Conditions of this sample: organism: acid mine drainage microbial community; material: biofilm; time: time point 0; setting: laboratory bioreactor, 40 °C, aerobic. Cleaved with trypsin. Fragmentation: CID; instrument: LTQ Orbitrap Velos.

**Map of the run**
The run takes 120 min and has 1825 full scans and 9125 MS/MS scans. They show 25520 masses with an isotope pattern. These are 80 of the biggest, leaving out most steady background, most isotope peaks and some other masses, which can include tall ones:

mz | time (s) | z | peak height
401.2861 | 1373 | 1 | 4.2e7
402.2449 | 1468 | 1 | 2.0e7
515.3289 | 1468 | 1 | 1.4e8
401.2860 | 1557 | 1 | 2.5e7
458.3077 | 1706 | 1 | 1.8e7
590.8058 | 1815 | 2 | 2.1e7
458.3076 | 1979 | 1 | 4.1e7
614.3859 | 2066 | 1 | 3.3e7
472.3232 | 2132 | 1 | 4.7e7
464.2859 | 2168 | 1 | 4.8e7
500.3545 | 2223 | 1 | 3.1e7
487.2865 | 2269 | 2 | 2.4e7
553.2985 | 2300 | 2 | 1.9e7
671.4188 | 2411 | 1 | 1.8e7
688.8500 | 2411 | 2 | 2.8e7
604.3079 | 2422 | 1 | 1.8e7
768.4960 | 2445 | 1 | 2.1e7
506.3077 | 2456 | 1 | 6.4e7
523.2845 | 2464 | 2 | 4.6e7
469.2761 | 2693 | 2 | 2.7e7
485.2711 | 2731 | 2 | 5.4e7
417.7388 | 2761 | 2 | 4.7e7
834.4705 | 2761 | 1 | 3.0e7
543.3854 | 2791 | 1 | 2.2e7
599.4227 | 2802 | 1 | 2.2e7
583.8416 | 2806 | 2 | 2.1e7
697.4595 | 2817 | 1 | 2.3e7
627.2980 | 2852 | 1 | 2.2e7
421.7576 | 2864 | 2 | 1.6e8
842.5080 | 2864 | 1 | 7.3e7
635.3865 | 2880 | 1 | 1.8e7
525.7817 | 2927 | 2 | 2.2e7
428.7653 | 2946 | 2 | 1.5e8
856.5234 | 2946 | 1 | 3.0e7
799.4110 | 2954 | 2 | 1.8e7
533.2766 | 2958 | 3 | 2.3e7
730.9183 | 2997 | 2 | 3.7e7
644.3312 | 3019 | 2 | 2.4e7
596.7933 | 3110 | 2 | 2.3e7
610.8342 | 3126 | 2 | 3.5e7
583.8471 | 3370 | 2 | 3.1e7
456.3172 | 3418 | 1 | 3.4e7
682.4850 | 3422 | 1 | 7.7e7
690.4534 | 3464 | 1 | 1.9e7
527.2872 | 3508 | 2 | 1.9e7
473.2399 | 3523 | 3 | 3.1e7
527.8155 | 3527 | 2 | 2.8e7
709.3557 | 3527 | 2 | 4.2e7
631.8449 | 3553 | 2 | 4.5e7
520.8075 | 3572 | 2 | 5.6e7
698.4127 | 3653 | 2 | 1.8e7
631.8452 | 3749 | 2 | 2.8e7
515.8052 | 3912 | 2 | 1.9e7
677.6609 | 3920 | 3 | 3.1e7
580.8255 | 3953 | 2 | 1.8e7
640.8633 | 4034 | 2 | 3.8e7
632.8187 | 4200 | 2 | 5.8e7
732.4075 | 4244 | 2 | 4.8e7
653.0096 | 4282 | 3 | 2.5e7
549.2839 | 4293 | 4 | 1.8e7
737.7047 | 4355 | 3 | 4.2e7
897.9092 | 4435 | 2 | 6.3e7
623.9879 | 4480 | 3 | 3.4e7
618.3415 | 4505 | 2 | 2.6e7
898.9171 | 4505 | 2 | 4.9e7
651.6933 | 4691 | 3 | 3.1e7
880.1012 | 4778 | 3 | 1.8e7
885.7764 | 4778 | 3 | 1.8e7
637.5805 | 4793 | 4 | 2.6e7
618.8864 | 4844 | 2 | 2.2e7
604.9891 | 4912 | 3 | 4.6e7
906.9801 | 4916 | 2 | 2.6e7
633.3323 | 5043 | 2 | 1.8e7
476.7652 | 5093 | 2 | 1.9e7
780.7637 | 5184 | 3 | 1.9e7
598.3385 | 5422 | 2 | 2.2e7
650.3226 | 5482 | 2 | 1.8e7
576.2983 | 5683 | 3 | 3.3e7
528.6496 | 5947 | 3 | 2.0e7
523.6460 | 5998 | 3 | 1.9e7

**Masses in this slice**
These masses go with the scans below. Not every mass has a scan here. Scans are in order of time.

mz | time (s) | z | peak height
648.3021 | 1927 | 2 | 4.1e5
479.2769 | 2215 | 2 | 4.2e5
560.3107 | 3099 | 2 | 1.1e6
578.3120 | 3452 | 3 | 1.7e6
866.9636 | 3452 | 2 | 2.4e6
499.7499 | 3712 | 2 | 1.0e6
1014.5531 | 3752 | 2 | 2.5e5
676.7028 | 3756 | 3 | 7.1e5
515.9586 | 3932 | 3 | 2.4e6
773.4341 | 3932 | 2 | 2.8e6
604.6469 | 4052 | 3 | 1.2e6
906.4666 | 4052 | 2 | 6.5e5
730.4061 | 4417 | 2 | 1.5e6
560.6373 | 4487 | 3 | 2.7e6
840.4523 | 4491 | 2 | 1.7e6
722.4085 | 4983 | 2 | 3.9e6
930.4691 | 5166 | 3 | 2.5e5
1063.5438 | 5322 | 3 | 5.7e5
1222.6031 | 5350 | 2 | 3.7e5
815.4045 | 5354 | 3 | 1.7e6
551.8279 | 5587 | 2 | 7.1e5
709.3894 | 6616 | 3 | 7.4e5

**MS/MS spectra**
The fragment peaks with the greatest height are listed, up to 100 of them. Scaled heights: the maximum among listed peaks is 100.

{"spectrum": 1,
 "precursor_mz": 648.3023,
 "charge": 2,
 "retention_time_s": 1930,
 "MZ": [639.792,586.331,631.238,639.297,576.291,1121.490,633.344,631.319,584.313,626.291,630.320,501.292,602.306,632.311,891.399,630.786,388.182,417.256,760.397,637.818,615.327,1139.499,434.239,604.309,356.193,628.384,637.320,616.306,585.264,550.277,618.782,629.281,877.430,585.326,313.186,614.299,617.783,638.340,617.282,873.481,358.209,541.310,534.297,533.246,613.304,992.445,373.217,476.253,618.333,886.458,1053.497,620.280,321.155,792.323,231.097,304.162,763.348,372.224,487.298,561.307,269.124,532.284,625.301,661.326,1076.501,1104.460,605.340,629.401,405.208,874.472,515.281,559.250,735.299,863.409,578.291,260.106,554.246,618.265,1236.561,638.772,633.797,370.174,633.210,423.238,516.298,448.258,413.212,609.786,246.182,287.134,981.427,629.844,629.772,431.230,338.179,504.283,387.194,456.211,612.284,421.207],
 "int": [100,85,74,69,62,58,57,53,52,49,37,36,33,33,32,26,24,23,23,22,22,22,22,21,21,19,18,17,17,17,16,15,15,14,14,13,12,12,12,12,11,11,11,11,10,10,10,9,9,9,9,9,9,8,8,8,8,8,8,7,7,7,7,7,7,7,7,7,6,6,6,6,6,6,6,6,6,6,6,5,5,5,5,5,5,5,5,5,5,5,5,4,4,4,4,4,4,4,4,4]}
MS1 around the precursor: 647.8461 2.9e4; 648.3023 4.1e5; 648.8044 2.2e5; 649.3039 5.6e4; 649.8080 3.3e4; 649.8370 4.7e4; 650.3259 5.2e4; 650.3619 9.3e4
Candidates, best first:
  RGTSMDSGVTER (0.99)
Ions assigned: [(287.134, "y2-NH3"), (304.162, "y2"), (387.194, "y3-H2O"), (388.182, "y3-NH3"), (405.208, "y3"), (504.283, "y4"), (533.246, "b5"), (561.307, "y5"), (630.320, "y6-H2O"), (631.238, "b6-NH3"), (639.297, "precursor-H2O++"), (639.792, "precursor-NH3++"), (735.299, "b7"), (763.348, "y7"), (792.323, "b8"), (891.399, "b9"), (981.427, "y9"), (992.445, "b10"), (1104.460, "b11-NH3"), (1121.490, "b11"), (1139.499, "y11")]

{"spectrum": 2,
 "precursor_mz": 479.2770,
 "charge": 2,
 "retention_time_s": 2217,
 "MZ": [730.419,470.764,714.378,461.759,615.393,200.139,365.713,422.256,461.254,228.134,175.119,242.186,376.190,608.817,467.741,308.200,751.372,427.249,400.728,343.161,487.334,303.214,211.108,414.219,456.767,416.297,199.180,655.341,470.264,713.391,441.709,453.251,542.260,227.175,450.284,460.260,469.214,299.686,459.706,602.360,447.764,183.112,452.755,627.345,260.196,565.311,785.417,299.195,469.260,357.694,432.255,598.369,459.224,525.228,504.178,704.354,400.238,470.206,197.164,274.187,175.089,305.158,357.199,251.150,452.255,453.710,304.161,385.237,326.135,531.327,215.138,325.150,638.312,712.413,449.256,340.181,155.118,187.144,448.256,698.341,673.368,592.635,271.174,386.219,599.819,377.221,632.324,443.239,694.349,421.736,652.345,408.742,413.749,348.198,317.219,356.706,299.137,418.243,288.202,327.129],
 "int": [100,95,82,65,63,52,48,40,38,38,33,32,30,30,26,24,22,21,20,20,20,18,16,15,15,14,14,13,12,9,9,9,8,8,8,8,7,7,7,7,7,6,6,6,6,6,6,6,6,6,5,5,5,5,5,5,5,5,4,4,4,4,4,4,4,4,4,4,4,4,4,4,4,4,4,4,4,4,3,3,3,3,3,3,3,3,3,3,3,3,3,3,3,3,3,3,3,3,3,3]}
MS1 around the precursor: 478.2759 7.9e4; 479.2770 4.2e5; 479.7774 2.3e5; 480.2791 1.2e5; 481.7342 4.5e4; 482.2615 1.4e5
Candidates, best first:
  NLDQAIKR (0.98)
Ions assigned: [(175.119, "y1"), (200.139, "a2"), (211.108, "b2-NH3"), (228.134, "b2"), (242.186, "int. IK"), (299.686, "y5-NH3++"), (303.214, "y2"), (308.200, "y5++"), (325.150, "b3-H2O"), (326.135, "b3-NH3"), (343.161, "b3"), (356.706, "y6-H2O++"), (357.199, "y6-NH3++"), (365.713, "y6++"), (416.297, "y3"), (422.256, "y7++"), (470.764, "precursor-NH3++"), (487.334, "y4"), (525.228, "b5-NH3"), (542.260, "b5"), (598.369, "y5-NH3"), (615.393, "y5"), (627.345, "a6"), (638.312, "b6-NH3"), (655.341, "b6"), (712.413, "y6-H2O"), (713.391, "y6-NH3"), (730.419, "y6")]

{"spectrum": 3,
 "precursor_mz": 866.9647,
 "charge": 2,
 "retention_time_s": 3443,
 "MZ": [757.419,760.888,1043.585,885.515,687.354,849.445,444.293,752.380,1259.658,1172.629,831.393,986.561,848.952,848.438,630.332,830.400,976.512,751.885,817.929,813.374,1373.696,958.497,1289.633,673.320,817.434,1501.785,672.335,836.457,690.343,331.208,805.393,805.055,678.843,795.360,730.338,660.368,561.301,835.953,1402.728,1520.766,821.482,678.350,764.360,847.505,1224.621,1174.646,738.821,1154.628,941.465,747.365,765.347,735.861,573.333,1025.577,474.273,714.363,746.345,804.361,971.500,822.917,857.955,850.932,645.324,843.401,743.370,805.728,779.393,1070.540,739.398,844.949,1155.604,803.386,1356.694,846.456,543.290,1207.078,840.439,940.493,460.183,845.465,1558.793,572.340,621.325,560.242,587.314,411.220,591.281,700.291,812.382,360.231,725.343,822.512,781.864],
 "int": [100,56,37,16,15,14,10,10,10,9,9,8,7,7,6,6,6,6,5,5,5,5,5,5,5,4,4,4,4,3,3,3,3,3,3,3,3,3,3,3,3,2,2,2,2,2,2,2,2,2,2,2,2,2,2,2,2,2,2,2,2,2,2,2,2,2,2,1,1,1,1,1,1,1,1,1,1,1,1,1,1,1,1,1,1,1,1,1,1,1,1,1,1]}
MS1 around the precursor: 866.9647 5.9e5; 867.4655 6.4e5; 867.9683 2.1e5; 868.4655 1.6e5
Candidates, best first:
  VIFNSEGTKPSEIVGR (0.99)
Ions assigned: [(331.208, "y3"), (360.231, "b3"), (444.293, "y4"), (474.273, "b4"), (543.290, "b5-H2O"), (561.301, "b5"), (573.333, "y5"), (621.325, "y12-H2O++"), (630.332, "y12++"), (645.324, "b12++"), (660.368, "y6"), (672.335, "b6-H2O"), (673.320, "b6-NH3"), (678.350, "y13-H2O++"), (678.843, "y13-NH3++"), (687.354, "y13++"), (690.343, "b6"), (730.338, "b7-NH3"), (739.398, "y7-H2O"), (747.365, "b7"), (751.885, "y14-H2O++"), (752.380, "y14-NH3++"), (757.419, "y7"), (760.888, "y14++"), (817.434, "y15++"), (817.929, "y15++ 13C"), (830.400, "b8-H2O"), (831.393, "b8-NH3"), (857.955, "precursor-H2O++"), (885.515, "y8"), (958.497, "b9-H2O"), (976.512, "b9"), (986.561, "y9"), (1025.577, "y10-H2O"), (1043.585, "y10"), (1154.628, "y11-H2O"), (1155.604, "y11-NH3"), (1172.629, "y11"), (1259.658, "y12"), (1289.633, "b12"), (1373.696, "y13"), (1402.728, "b13"), (1501.785, "b14"), (1520.766, "y14"), (1558.793, "b15")]

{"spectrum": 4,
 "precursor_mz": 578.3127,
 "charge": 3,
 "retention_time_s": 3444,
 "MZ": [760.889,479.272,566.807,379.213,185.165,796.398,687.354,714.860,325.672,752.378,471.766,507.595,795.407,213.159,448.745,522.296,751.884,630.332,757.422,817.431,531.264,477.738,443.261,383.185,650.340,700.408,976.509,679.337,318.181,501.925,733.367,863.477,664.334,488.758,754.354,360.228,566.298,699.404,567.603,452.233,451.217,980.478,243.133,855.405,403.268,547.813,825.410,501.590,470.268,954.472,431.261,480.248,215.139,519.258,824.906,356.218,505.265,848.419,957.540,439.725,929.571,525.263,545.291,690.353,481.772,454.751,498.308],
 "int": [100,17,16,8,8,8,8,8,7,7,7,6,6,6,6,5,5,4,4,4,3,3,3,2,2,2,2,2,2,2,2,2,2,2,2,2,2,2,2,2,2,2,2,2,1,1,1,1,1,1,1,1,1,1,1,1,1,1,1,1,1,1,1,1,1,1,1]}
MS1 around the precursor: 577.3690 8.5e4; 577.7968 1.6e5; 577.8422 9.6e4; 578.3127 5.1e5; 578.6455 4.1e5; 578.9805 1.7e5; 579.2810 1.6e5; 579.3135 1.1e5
Same neutral mass as scan 3, in a different charge state and at about the same time. The peaks in common include that scan's b3, b9, y7, y12++, y13++, y14++ and y15++.
Candidates, best first:
  VIFNSEGTKPSEIVGR (0.90)
Ions assigned: [(185.165, "a2"), (213.159, "b2"), (215.139, "int. EI-CO"), (243.133, "int. EI"), (360.228, "b3"), (379.213, "y7++"), (443.261, "y8++"), (480.248, "b9-NH3++"), (488.758, "b9++"), (507.595, "y14+++"), (522.296, "y10++"), (545.291, "y15+++"), (630.332, "y12++"), (687.354, "y13++"), (751.884, "y14-H2O++"), (752.378, "y14-NH3++"), (757.422, "y7"), (760.889, "y14++"), (817.431, "y15++"), (848.419, "b8"), (976.509, "b9")]

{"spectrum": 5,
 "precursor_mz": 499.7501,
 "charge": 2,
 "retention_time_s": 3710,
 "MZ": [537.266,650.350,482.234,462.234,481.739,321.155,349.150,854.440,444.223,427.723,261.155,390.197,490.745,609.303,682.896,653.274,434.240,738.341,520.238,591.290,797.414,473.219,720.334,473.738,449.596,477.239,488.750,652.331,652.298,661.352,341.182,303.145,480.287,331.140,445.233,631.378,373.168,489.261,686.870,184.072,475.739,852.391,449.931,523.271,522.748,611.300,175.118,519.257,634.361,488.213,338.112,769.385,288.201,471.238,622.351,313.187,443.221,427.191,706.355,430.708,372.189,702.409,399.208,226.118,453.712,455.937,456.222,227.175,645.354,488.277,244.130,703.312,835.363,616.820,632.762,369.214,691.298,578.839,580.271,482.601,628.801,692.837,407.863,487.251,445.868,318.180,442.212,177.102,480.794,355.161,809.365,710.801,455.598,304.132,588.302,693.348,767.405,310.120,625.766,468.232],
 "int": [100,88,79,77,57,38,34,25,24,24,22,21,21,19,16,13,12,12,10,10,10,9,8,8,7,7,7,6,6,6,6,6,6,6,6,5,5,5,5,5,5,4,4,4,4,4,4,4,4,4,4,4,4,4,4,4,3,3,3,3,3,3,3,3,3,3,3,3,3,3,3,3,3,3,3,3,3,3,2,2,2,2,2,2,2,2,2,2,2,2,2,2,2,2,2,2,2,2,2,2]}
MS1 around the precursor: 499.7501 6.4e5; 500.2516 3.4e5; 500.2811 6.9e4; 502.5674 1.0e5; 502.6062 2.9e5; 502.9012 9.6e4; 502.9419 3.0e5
Candidates, best first:
  GSGFIFENK (0.99)
Ions assigned: [(184.072, "b3-H2O"), (244.130, "y2-NH3"), (261.155, "y2"), (318.180, "int. GFI"), (321.155, "a4"), (331.140, "b4-H2O"), (349.150, "b4"), (372.189, "y3-H2O"), (373.168, "y3-NH3"), (390.197, "y3"), (399.208, "y6++"), (427.723, "y7++"), (434.240, "a5"), (444.223, "b5-H2O"), (462.234, "b5"), (471.238, "y8++"), (490.745, "precursor-H2O++"), (519.257, "y4-H2O"), (520.238, "y4-NH3"), (537.266, "y4"), (591.290, "b6-H2O"), (609.303, "b6"), (650.350, "y5"), (720.334, "b7-H2O"), (738.341, "b7"), (797.414, "y6"), (835.363, "b8-NH3"), (852.391, "b8"), (854.440, "y7")]

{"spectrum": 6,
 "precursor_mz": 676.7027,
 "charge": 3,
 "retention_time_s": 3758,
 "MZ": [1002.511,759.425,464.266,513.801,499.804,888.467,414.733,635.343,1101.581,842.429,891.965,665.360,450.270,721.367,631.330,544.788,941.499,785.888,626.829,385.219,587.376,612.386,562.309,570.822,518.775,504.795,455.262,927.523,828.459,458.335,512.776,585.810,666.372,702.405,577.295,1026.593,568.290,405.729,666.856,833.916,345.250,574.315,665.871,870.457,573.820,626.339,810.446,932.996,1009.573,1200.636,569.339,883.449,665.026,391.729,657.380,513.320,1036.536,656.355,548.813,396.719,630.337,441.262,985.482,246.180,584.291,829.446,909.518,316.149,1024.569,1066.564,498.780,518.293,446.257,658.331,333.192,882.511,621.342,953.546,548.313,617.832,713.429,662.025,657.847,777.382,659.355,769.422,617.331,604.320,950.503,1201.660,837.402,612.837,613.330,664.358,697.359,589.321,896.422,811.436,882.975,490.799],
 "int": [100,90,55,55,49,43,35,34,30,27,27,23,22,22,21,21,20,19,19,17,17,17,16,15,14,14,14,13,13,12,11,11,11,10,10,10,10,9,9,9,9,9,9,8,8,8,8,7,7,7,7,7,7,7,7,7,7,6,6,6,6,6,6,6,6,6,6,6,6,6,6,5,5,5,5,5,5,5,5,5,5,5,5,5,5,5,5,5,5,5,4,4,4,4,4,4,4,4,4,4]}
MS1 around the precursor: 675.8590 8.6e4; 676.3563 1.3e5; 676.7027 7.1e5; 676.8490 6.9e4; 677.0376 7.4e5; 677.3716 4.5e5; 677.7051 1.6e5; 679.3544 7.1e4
Candidates, best first:
  RVEKVTDVVNEGDEIVVK (0.99)
Ions assigned: [(246.180, "y2"), (316.149, "int. VTD"), (345.250, "y3"), (385.219, "b3"), (405.729, "b7-H2O++"), (414.733, "b7++"), (455.262, "b8-H2O++"), (458.335, "y4"), (464.266, "b8++"), (504.795, "b9-H2O++"), (513.801, "b9++"), (562.309, "b10-NH3++"), (570.822, "b10++"), (587.376, "y5"), (612.386, "b5"), (626.339, "b11-H2O++"), (626.829, "b11-NH3++"), (635.343, "b11++"), (702.405, "y6"), (713.429, "b6"), (721.367, "b13++"), (759.425, "y7"), (777.382, "b14-NH3++"), (785.888, "b14++"), (810.446, "b7-H2O"), (811.436, "b7-NH3"), (828.459, "b7"), (833.916, "b15-NH3++"), (842.429, "b15++"), (870.457, "y8-H2O"), (883.449, "b16-NH3++"), (888.467, "y8"), (891.965, "b16++"), (909.518, "b8-H2O"), (927.523, "b8"), (941.499, "b17++"), (985.482, "y9-NH3"), (1002.511, "y9"), (1009.573, "b9-NH3"), (1026.593, "b9"), (1101.581, "y10"), (1200.636, "y11")]

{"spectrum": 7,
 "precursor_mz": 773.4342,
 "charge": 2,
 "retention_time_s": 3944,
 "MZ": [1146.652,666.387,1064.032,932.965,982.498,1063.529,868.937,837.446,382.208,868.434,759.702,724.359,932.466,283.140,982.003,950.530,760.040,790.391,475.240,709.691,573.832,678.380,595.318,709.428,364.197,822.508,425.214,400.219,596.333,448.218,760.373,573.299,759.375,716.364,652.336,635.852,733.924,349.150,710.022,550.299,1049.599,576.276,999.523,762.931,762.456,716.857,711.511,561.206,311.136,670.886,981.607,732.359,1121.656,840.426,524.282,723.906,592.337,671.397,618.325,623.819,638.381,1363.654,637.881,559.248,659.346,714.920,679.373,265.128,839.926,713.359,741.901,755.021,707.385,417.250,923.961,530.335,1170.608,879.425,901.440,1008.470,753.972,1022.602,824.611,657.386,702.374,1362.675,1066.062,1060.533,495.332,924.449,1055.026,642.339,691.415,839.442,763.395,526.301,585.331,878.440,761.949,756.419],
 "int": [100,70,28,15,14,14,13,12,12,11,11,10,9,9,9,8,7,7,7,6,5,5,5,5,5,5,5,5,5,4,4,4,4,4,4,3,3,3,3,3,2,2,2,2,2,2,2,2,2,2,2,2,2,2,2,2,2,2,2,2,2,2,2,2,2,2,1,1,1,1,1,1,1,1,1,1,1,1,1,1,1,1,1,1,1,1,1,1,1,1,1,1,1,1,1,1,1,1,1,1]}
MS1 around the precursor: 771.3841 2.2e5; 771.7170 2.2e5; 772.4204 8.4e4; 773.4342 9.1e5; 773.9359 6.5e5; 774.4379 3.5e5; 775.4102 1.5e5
Candidates, best first:
  VDGKPVLIEAVSYR (0.99)
Ions assigned: [(382.208, "b4-H2O"), (400.219, "b4"), (425.214, "y3"), (524.282, "y4"), (573.832, "y10++"), (595.318, "y5"), (637.881, "y11++"), (638.381, "y11++ 13C"), (657.386, "y12-H2O++"), (666.387, "y12++"), (691.415, "b7-H2O"), (709.428, "b7"), (723.906, "y13++"), (724.359, "y6"), (822.508, "b8"), (837.446, "y7"), (950.530, "y8"), (1049.599, "y9"), (1121.656, "b11"), (1146.652, "y10")]

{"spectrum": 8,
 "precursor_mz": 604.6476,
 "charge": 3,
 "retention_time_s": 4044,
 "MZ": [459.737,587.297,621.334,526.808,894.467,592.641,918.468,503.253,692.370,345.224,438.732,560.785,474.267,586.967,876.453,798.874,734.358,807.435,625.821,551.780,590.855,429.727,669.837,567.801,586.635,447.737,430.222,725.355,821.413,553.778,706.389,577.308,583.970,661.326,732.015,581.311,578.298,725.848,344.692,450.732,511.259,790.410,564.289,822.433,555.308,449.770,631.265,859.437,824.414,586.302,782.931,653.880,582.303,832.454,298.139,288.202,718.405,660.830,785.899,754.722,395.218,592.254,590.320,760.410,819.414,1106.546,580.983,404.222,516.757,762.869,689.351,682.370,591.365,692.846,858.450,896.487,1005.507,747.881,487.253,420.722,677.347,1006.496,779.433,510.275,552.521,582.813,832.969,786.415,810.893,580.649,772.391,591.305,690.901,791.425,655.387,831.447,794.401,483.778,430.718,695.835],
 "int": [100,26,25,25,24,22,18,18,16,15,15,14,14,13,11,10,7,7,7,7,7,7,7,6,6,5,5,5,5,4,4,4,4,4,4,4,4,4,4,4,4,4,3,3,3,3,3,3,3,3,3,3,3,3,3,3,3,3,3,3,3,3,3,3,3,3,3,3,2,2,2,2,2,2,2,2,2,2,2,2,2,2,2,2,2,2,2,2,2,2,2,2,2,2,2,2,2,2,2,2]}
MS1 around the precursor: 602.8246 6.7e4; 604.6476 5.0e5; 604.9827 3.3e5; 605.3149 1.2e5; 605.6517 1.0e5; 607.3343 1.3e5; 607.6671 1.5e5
Candidates, best first:
  QLVHEVTSPQ(deam)AFEGLR (0.99)
Ions assigned: [(288.202, "y2"), (298.139, "int. PQ(deam)A"), (344.692, "b6-H2O++"), (345.224, "y3"), (395.218, "b7-H2O++"), (404.222, "b7++"), (438.732, "b8-H2O++"), (447.737, "b8++"), (450.732, "y8-H2O++"), (459.737, "y8++"), (474.267, "y4"), (487.253, "b9-H2O++"), (503.253, "y9++"), (551.780, "b10-H2O++"), (553.778, "y10++"), (560.785, "b10++"), (587.297, "b11-H2O++"), (621.334, "y5"), (660.830, "b12-H2O++"), (661.326, "b12-NH3++"), (669.837, "b12++"), (692.370, "y6"), (706.389, "b6"), (725.355, "b13-H2O++"), (725.848, "b13-NH3++"), (734.358, "b13++"), (762.869, "b14++"), (785.899, "y14++"), (790.410, "b7-NH3"), (807.435, "b7"), (810.893, "b15-NH3++"), (819.414, "b15++"), (821.413, "y7"), (876.453, "b8-H2O"), (894.467, "b8"), (918.468, "y8"), (1005.507, "y9"), (1106.546, "y10")]

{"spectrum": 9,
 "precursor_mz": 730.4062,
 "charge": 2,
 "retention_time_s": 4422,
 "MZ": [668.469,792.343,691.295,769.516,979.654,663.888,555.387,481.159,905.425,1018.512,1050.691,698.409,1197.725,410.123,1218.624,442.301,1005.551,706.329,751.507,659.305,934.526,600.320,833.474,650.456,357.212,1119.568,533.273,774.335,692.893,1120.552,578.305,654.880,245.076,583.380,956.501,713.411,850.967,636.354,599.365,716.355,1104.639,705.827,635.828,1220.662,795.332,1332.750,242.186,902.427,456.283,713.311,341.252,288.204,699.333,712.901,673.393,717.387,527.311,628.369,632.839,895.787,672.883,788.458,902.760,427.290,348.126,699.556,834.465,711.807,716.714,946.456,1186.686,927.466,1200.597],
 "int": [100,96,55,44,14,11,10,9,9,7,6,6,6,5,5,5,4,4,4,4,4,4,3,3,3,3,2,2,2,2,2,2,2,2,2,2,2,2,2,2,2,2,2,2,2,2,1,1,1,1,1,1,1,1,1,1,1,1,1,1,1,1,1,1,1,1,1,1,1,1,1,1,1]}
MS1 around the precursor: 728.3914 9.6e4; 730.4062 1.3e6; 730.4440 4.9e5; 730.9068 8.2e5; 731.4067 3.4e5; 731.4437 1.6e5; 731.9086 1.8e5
Candidates, best first:
  IKVTLITPIAM(ox)ED (0.99)
Ions assigned: [(242.186, "b2"), (245.076, "y2-H2O"), (341.252, "b3"), (410.123, "y3"), (427.290, "int. VTLI"), (442.301, "b4"), (481.159, "y4"), (555.387, "b5"), (599.365, "b11++"), (650.456, "b6-H2O"), (654.880, "b12-H2O++"), (663.888, "b12++"), (668.469, "b6"), (691.295, "y6"), (698.409, "precursor-CH4SO++"), (751.507, "b7-H2O"), (769.516, "b7"), (774.335, "y7-H2O"), (792.343, "y7"), (905.425, "y8"), (979.654, "b9"), (1018.512, "y9"), (1050.691, "b10"), (1119.568, "y10"), (1197.725, "b11"), (1218.624, "y11")]

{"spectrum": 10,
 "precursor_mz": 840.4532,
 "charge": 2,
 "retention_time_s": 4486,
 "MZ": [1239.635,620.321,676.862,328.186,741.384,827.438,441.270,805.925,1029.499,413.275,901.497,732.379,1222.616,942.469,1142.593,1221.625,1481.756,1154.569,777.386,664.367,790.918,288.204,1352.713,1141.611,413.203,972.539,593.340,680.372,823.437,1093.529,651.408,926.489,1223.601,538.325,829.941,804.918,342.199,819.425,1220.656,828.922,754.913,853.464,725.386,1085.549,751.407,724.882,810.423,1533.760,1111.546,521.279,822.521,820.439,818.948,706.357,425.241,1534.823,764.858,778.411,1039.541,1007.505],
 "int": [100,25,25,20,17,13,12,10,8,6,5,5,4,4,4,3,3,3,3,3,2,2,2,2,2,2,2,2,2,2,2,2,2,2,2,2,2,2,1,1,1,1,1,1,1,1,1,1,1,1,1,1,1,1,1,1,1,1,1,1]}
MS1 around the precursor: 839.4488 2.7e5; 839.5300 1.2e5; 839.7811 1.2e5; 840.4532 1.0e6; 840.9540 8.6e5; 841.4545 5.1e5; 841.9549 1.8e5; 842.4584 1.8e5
Candidates, best first:
  VVEIPISDFSGNFKK (0.99)
Ions assigned: [(328.186, "b3"), (342.199, "int. VEI"), (413.203, "int. PISD"), (413.275, "a4"), (441.270, "b4"), (538.325, "b5"), (593.340, "y5"), (620.321, "y11++"), (651.408, "b6"), (676.862, "y12++"), (680.372, "y6"), (732.379, "y13-H2O++"), (741.384, "y13++"), (790.918, "y14++"), (827.438, "y7"), (853.464, "b8"), (942.469, "y8"), (1029.499, "y9"), (1221.625, "y11-H2O"), (1222.616, "y11-NH3"), (1239.635, "y11"), (1352.713, "y12"), (1481.756, "y13")]

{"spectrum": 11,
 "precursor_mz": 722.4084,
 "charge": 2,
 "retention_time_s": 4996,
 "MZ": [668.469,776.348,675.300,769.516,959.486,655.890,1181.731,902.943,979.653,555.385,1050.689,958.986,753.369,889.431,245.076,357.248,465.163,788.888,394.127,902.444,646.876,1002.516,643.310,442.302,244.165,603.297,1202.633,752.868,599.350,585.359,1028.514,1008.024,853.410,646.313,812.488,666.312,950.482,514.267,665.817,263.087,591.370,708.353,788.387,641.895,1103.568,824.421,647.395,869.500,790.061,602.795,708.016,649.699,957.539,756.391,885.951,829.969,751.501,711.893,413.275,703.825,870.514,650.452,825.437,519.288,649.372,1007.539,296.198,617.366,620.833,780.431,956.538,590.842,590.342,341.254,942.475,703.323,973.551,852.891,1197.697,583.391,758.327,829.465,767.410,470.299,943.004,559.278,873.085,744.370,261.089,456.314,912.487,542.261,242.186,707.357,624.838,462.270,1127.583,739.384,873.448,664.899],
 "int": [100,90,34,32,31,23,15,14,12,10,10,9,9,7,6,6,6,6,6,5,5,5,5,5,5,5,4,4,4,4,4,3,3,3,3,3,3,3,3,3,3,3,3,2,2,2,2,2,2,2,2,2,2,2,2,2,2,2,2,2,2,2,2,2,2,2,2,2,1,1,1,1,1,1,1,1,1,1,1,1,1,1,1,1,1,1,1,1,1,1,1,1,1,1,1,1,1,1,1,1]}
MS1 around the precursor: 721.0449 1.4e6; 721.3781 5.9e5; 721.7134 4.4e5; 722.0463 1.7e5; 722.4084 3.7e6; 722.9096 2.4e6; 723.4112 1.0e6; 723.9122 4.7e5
Compared with scan 9, the neutral mass is about 16.00 Da lighter. The peaks in common include scan 9's b2, b3, b4, b5, b6, b7, b9 and b10. Shifted by that mass, divided by the ion's charge: scan 9's b11 to 1181.731, b11++ to 591.370, b12++ to 655.890, y3 to 394.127, y4 to 465.163.
Candidates, best first:
  IKVTLITPIAMED (0.99)
Ions assigned: [(242.186, "b2"), (245.076, "y2-H2O"), (261.089, "int. ME"), (263.087, "y2"), (341.254, "b3"), (394.127, "y3"), (442.302, "b4"), (465.163, "y4"), (542.261, "int. PIAME"), (555.385, "b5"), (591.370, "b11++"), (650.452, "b6-H2O"), (655.890, "b12++"), (668.469, "b6"), (675.300, "y6"), (751.501, "b7-H2O"), (769.516, "b7"), (776.348, "y7"), (889.431, "y8"), (979.653, "b9"), (1002.516, "y9"), (1050.689, "b10"), (1103.568, "y10"), (1181.731, "b11"), (1202.633, "y11")]

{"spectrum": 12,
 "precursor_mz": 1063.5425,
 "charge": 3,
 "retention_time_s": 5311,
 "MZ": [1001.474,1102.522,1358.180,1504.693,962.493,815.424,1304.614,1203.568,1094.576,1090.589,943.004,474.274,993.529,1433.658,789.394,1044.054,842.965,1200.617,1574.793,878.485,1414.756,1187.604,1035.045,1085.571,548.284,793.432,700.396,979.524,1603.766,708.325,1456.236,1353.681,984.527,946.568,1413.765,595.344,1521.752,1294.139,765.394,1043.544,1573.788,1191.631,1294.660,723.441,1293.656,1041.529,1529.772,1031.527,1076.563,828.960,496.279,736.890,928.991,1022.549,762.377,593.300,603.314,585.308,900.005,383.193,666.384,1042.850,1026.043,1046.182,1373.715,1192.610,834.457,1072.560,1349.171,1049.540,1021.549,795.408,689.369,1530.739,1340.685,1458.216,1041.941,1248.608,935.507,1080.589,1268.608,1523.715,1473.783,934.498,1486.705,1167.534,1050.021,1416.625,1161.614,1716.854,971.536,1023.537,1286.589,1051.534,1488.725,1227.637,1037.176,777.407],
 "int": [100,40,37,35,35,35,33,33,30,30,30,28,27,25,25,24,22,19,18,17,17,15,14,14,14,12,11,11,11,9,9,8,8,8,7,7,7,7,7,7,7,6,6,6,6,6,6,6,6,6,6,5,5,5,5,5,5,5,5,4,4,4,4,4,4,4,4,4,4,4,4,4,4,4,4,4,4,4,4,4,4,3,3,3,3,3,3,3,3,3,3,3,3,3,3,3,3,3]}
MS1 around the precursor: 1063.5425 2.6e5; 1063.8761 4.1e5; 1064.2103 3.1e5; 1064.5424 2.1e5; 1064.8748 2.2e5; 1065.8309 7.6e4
Candidates, best first:
  TLSQ(deam)IRDFKPGEVLVAETTTPDWEPVMK (0.90)
Ions assigned: [(383.193, "int. PGEV"), (474.274, "y4"), (496.279, "int. PGEVL"), (585.308, "y5-H2O"), (595.344, "int. PGEVLV"), (603.314, "y5"), (700.396, "b6"), (708.325, "y12-H2O++"), (736.890, "b13++"), (789.394, "y6"), (793.432, "b14++"), (815.424, "b7"), (834.457, "b15-NH3++"), (842.965, "b15++"), (878.485, "b16++"), (934.498, "b17-NH3++"), (943.004, "b17++"), (962.493, "b8"), (984.527, "b18-H2O++"), (993.529, "b18++"), (1001.474, "y8"), (1035.045, "b19-H2O++"), (1044.054, "b19++"), (1050.021, "y19++"), (1085.571, "b20-H2O++"), (1090.589, "b9"), (1094.576, "b20++"), (1102.522, "y9"), (1187.604, "y21++"), (1200.617, "b22++"), (1203.568, "y10"), (1227.637, "b11-NH3"), (1293.656, "b23++"), (1304.614, "y11"), (1349.171, "b24-H2O++"), (1358.180, "b24++"), (1373.715, "b12"), (1416.625, "y12-NH3"), (1433.658, "y12"), (1456.236, "b26++"), (1504.693, "y13"), (1521.752, "b27++"), (1603.766, "y14"), (1716.854, "y15")]

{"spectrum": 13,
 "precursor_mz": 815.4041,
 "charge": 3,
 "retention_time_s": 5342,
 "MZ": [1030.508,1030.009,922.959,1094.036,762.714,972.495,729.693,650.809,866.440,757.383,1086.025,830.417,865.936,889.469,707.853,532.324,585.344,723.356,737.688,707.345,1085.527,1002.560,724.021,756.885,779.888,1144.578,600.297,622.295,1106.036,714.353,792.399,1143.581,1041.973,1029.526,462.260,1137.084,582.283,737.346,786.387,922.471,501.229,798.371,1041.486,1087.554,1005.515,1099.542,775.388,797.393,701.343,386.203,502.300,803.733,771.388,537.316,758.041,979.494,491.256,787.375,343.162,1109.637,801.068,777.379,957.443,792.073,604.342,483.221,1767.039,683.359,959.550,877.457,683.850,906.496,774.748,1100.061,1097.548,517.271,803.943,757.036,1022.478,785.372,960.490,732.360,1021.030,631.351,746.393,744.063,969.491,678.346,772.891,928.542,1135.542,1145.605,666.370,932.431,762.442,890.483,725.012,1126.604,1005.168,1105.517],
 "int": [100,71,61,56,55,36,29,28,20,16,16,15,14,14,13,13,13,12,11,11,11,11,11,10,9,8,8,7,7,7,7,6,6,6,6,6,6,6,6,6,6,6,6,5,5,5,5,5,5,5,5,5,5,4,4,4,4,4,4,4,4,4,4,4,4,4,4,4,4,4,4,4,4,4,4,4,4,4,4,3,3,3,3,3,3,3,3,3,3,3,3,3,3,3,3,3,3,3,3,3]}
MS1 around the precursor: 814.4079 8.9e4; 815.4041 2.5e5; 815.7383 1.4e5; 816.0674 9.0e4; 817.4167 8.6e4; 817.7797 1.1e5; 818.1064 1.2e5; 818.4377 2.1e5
Candidates, best first:
  ASVQDVNAFVIGGHGDDMVPFIR (0.99)
Ions assigned: [(343.162, "int. VQD"), (386.203, "b4"), (483.221, "b5-H2O"), (501.229, "b5"), (532.324, "y4"), (582.283, "b6-H2O"), (600.297, "b6"), (622.295, "y11++"), (650.809, "y12++"), (707.345, "y13++"), (707.853, "y13++ 13C"), (729.693, "y20+++"), (756.885, "y14++"), (757.383, "a8"), (762.442, "y6"), (762.714, "y21+++"), (785.372, "b8"), (830.417, "y15++"), (865.936, "y16++"), (866.440, "y16++ 13C"), (877.457, "y7"), (922.959, "y17++"), (932.431, "b9"), (972.495, "y18++"), (1030.009, "y19++"), (1030.508, "y19++ 13C"), (1085.527, "y20-NH3++"), (1086.025, "y20-NH3++ 13C"), (1094.036, "y20++"), (1126.604, "b11-H2O"), (1135.542, "b22++"), (1143.581, "y21++")]

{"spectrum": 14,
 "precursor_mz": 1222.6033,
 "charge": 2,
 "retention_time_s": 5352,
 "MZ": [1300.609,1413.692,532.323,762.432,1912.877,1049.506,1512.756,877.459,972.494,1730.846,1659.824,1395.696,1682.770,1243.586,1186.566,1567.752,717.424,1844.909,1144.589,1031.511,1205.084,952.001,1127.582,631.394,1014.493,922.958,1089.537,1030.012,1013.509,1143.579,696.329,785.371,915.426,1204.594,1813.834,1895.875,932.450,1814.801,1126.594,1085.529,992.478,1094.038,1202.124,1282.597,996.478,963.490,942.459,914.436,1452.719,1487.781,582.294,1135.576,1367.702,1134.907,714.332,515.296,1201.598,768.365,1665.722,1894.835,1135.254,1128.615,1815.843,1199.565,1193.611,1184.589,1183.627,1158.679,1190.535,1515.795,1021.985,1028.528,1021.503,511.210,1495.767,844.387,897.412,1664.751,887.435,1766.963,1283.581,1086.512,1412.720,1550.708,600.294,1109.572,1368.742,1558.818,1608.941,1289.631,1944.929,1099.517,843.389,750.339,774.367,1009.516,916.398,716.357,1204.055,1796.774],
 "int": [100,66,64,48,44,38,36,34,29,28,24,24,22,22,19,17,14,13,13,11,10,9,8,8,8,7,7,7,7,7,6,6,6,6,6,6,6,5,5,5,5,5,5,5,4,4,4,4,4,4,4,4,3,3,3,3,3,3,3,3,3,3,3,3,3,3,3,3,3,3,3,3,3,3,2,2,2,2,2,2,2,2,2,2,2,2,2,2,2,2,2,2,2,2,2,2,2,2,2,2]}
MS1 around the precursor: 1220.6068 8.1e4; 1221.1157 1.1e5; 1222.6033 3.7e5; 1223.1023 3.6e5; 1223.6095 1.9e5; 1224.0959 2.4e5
Same neutral mass as scan 13, at another charge and at about the same time. Recurring here: that scan's y4, y6, y7, y17++, y18++, y19++, y20++ and y21++.
Candidates, best first:
  ASVQDVNAFVIGGHGDDMVPFIR (0.99)
Ions assigned: [(515.296, "y4-NH3"), (532.323, "y4"), (582.294, "b6-H2O"), (600.294, "b6"), (631.394, "y5"), (696.329, "b7-H2O"), (714.332, "b7"), (762.432, "y6"), (785.371, "b8"), (877.459, "y7"), (914.436, "b9-H2O"), (915.426, "b9-NH3"), (922.958, "y17++"), (932.450, "b9"), (963.490, "y18-H2O++"), (972.494, "y18++"), (992.478, "y8"), (996.478, "b20-H2O++"), (1013.509, "b10-H2O"), (1014.493, "b10-NH3"), (1021.503, "y19-NH3++"), (1030.012, "y19++"), (1031.511, "b10"), (1049.506, "y9"), (1085.529, "y20-NH3++"), (1094.038, "y20++"), (1126.594, "b11-H2O"), (1127.582, "b11-NH3"), (1143.579, "y21++"), (1144.589, "b11"), (1183.627, "b12-H2O"), (1184.589, "b12-NH3"), (1186.566, "y10"), (1201.598, "b12"), (1243.586, "y11"), (1282.597, "y12-H2O"), (1283.581, "y12-NH3"), (1300.609, "y12"), (1367.702, "a14"), (1395.696, "b14"), (1413.692, "y13"), (1452.719, "b15"), (1512.756, "y14"), (1550.708, "b16-NH3"), (1567.752, "b16"), (1659.824, "y15"), (1664.751, "b17-H2O"), (1665.722, "b17-NH3"), (1682.770, "b17"), (1730.846, "y16"), (1796.774, "b18-NH3"), (1813.834, "b18"), (1844.909, "y17"), (1895.875, "b19-NH3"), (1912.877, "b19")]

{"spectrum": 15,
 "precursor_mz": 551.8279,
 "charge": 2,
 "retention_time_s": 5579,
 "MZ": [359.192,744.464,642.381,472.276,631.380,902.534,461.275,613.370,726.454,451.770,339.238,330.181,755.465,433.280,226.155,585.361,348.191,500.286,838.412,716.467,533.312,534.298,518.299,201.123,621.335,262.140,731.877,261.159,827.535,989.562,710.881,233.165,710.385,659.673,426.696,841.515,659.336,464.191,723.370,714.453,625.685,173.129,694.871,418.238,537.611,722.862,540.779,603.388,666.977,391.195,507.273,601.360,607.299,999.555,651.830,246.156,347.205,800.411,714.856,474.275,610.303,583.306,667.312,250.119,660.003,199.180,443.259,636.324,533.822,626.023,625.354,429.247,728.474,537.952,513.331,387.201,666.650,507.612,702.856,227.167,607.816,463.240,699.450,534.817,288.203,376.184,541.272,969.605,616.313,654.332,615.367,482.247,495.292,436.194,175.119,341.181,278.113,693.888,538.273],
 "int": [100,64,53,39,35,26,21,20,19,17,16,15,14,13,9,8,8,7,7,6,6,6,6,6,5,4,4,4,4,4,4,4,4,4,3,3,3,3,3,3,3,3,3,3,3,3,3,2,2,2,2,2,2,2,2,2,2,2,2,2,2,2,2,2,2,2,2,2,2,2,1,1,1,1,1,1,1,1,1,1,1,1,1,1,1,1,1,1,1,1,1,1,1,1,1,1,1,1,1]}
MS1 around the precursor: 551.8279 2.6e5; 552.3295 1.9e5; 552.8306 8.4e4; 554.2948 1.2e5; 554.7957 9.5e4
Candidates, best first:
  LSFLGLLPKD (0.99)
Ions assigned: [(173.129, "a2"), (201.123, "b2"), (226.155, "int. PK"), (233.165, "int. FL-CO"), (261.159, "int. FL"), (262.140, "y2"), (330.181, "b3-H2O"), (339.238, "int. LPK"), (341.181, "y3-H2O"), (348.191, "b3"), (359.192, "y3"), (433.280, "a4"), (451.770, "y8++"), (461.275, "b4"), (472.276, "y4"), (500.286, "b5-H2O"), (518.299, "b5"), (585.361, "y5"), (603.388, "a6"), (613.370, "b6-H2O"), (625.354, "y6-NH3"), (631.380, "b6"), (642.381, "y6"), (716.467, "a7"), (726.454, "b7-H2O"), (744.464, "b7"), (755.465, "y7"), (841.515, "b8"), (902.534, "y8"), (969.605, "b9"), (989.562, "y9")]

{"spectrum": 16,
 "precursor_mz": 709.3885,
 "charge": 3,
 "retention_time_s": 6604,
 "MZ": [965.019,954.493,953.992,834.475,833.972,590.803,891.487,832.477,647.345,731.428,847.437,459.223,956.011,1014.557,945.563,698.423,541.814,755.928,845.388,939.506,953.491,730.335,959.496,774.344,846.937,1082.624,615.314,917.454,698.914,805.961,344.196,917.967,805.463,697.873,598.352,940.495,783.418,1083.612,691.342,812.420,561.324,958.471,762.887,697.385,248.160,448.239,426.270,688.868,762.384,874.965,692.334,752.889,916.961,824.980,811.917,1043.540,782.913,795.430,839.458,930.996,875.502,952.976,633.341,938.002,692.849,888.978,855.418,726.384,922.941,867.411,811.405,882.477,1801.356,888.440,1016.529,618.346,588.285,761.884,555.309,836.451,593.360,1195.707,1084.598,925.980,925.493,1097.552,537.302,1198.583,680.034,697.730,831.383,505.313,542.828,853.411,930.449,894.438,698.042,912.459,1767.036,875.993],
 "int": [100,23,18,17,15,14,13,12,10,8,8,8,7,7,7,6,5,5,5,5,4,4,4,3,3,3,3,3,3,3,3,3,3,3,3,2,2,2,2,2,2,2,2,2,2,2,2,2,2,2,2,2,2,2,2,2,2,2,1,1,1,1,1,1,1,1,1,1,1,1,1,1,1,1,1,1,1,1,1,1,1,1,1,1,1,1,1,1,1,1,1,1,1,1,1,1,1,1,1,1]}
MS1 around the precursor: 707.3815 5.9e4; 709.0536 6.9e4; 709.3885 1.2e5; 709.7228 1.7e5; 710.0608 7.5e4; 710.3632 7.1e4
Candidates, best first: no reliable match

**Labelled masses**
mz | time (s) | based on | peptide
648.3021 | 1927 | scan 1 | RGTSMDSGVTER
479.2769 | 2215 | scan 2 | NLDQAIKR
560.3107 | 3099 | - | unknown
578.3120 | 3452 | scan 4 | VIFNSEGTKPSEIVGR
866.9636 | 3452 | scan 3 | VIFNSEGTKPSEIVGR
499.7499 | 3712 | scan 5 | GSGFIFENK
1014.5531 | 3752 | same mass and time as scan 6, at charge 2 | RVEKVTDVVNEGDEIVVK
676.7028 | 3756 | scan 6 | RVEKVTDVVNEGDEIVVK
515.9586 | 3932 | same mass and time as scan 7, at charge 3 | VDGKPVLIEAVSYR
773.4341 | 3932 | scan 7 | VDGKPVLIEAVSYR
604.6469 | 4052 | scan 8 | QLVHEVTSPQ(deam)AFEGLR
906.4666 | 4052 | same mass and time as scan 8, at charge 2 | QLVHEVTSPQ(deam)AFEGLR
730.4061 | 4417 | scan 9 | IKVTLITPIAM(ox)ED
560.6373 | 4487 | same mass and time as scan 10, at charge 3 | VVEIPISDFSGNFKK
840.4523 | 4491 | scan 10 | VVEIPISDFSGNFKK
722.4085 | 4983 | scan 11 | IKVTLITPIAMED
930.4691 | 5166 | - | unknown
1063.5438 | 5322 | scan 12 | TLSQ(deam)IRDFKPGEVLVAETTTPDWEPVMK
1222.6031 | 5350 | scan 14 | ASVQDVNAFVIGGHGDDMVPFIR
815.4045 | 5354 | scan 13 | ASVQDVNAFVIGGHGDDMVPFIR
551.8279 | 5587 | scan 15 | LSFLGLLPKD
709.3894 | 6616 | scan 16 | unknown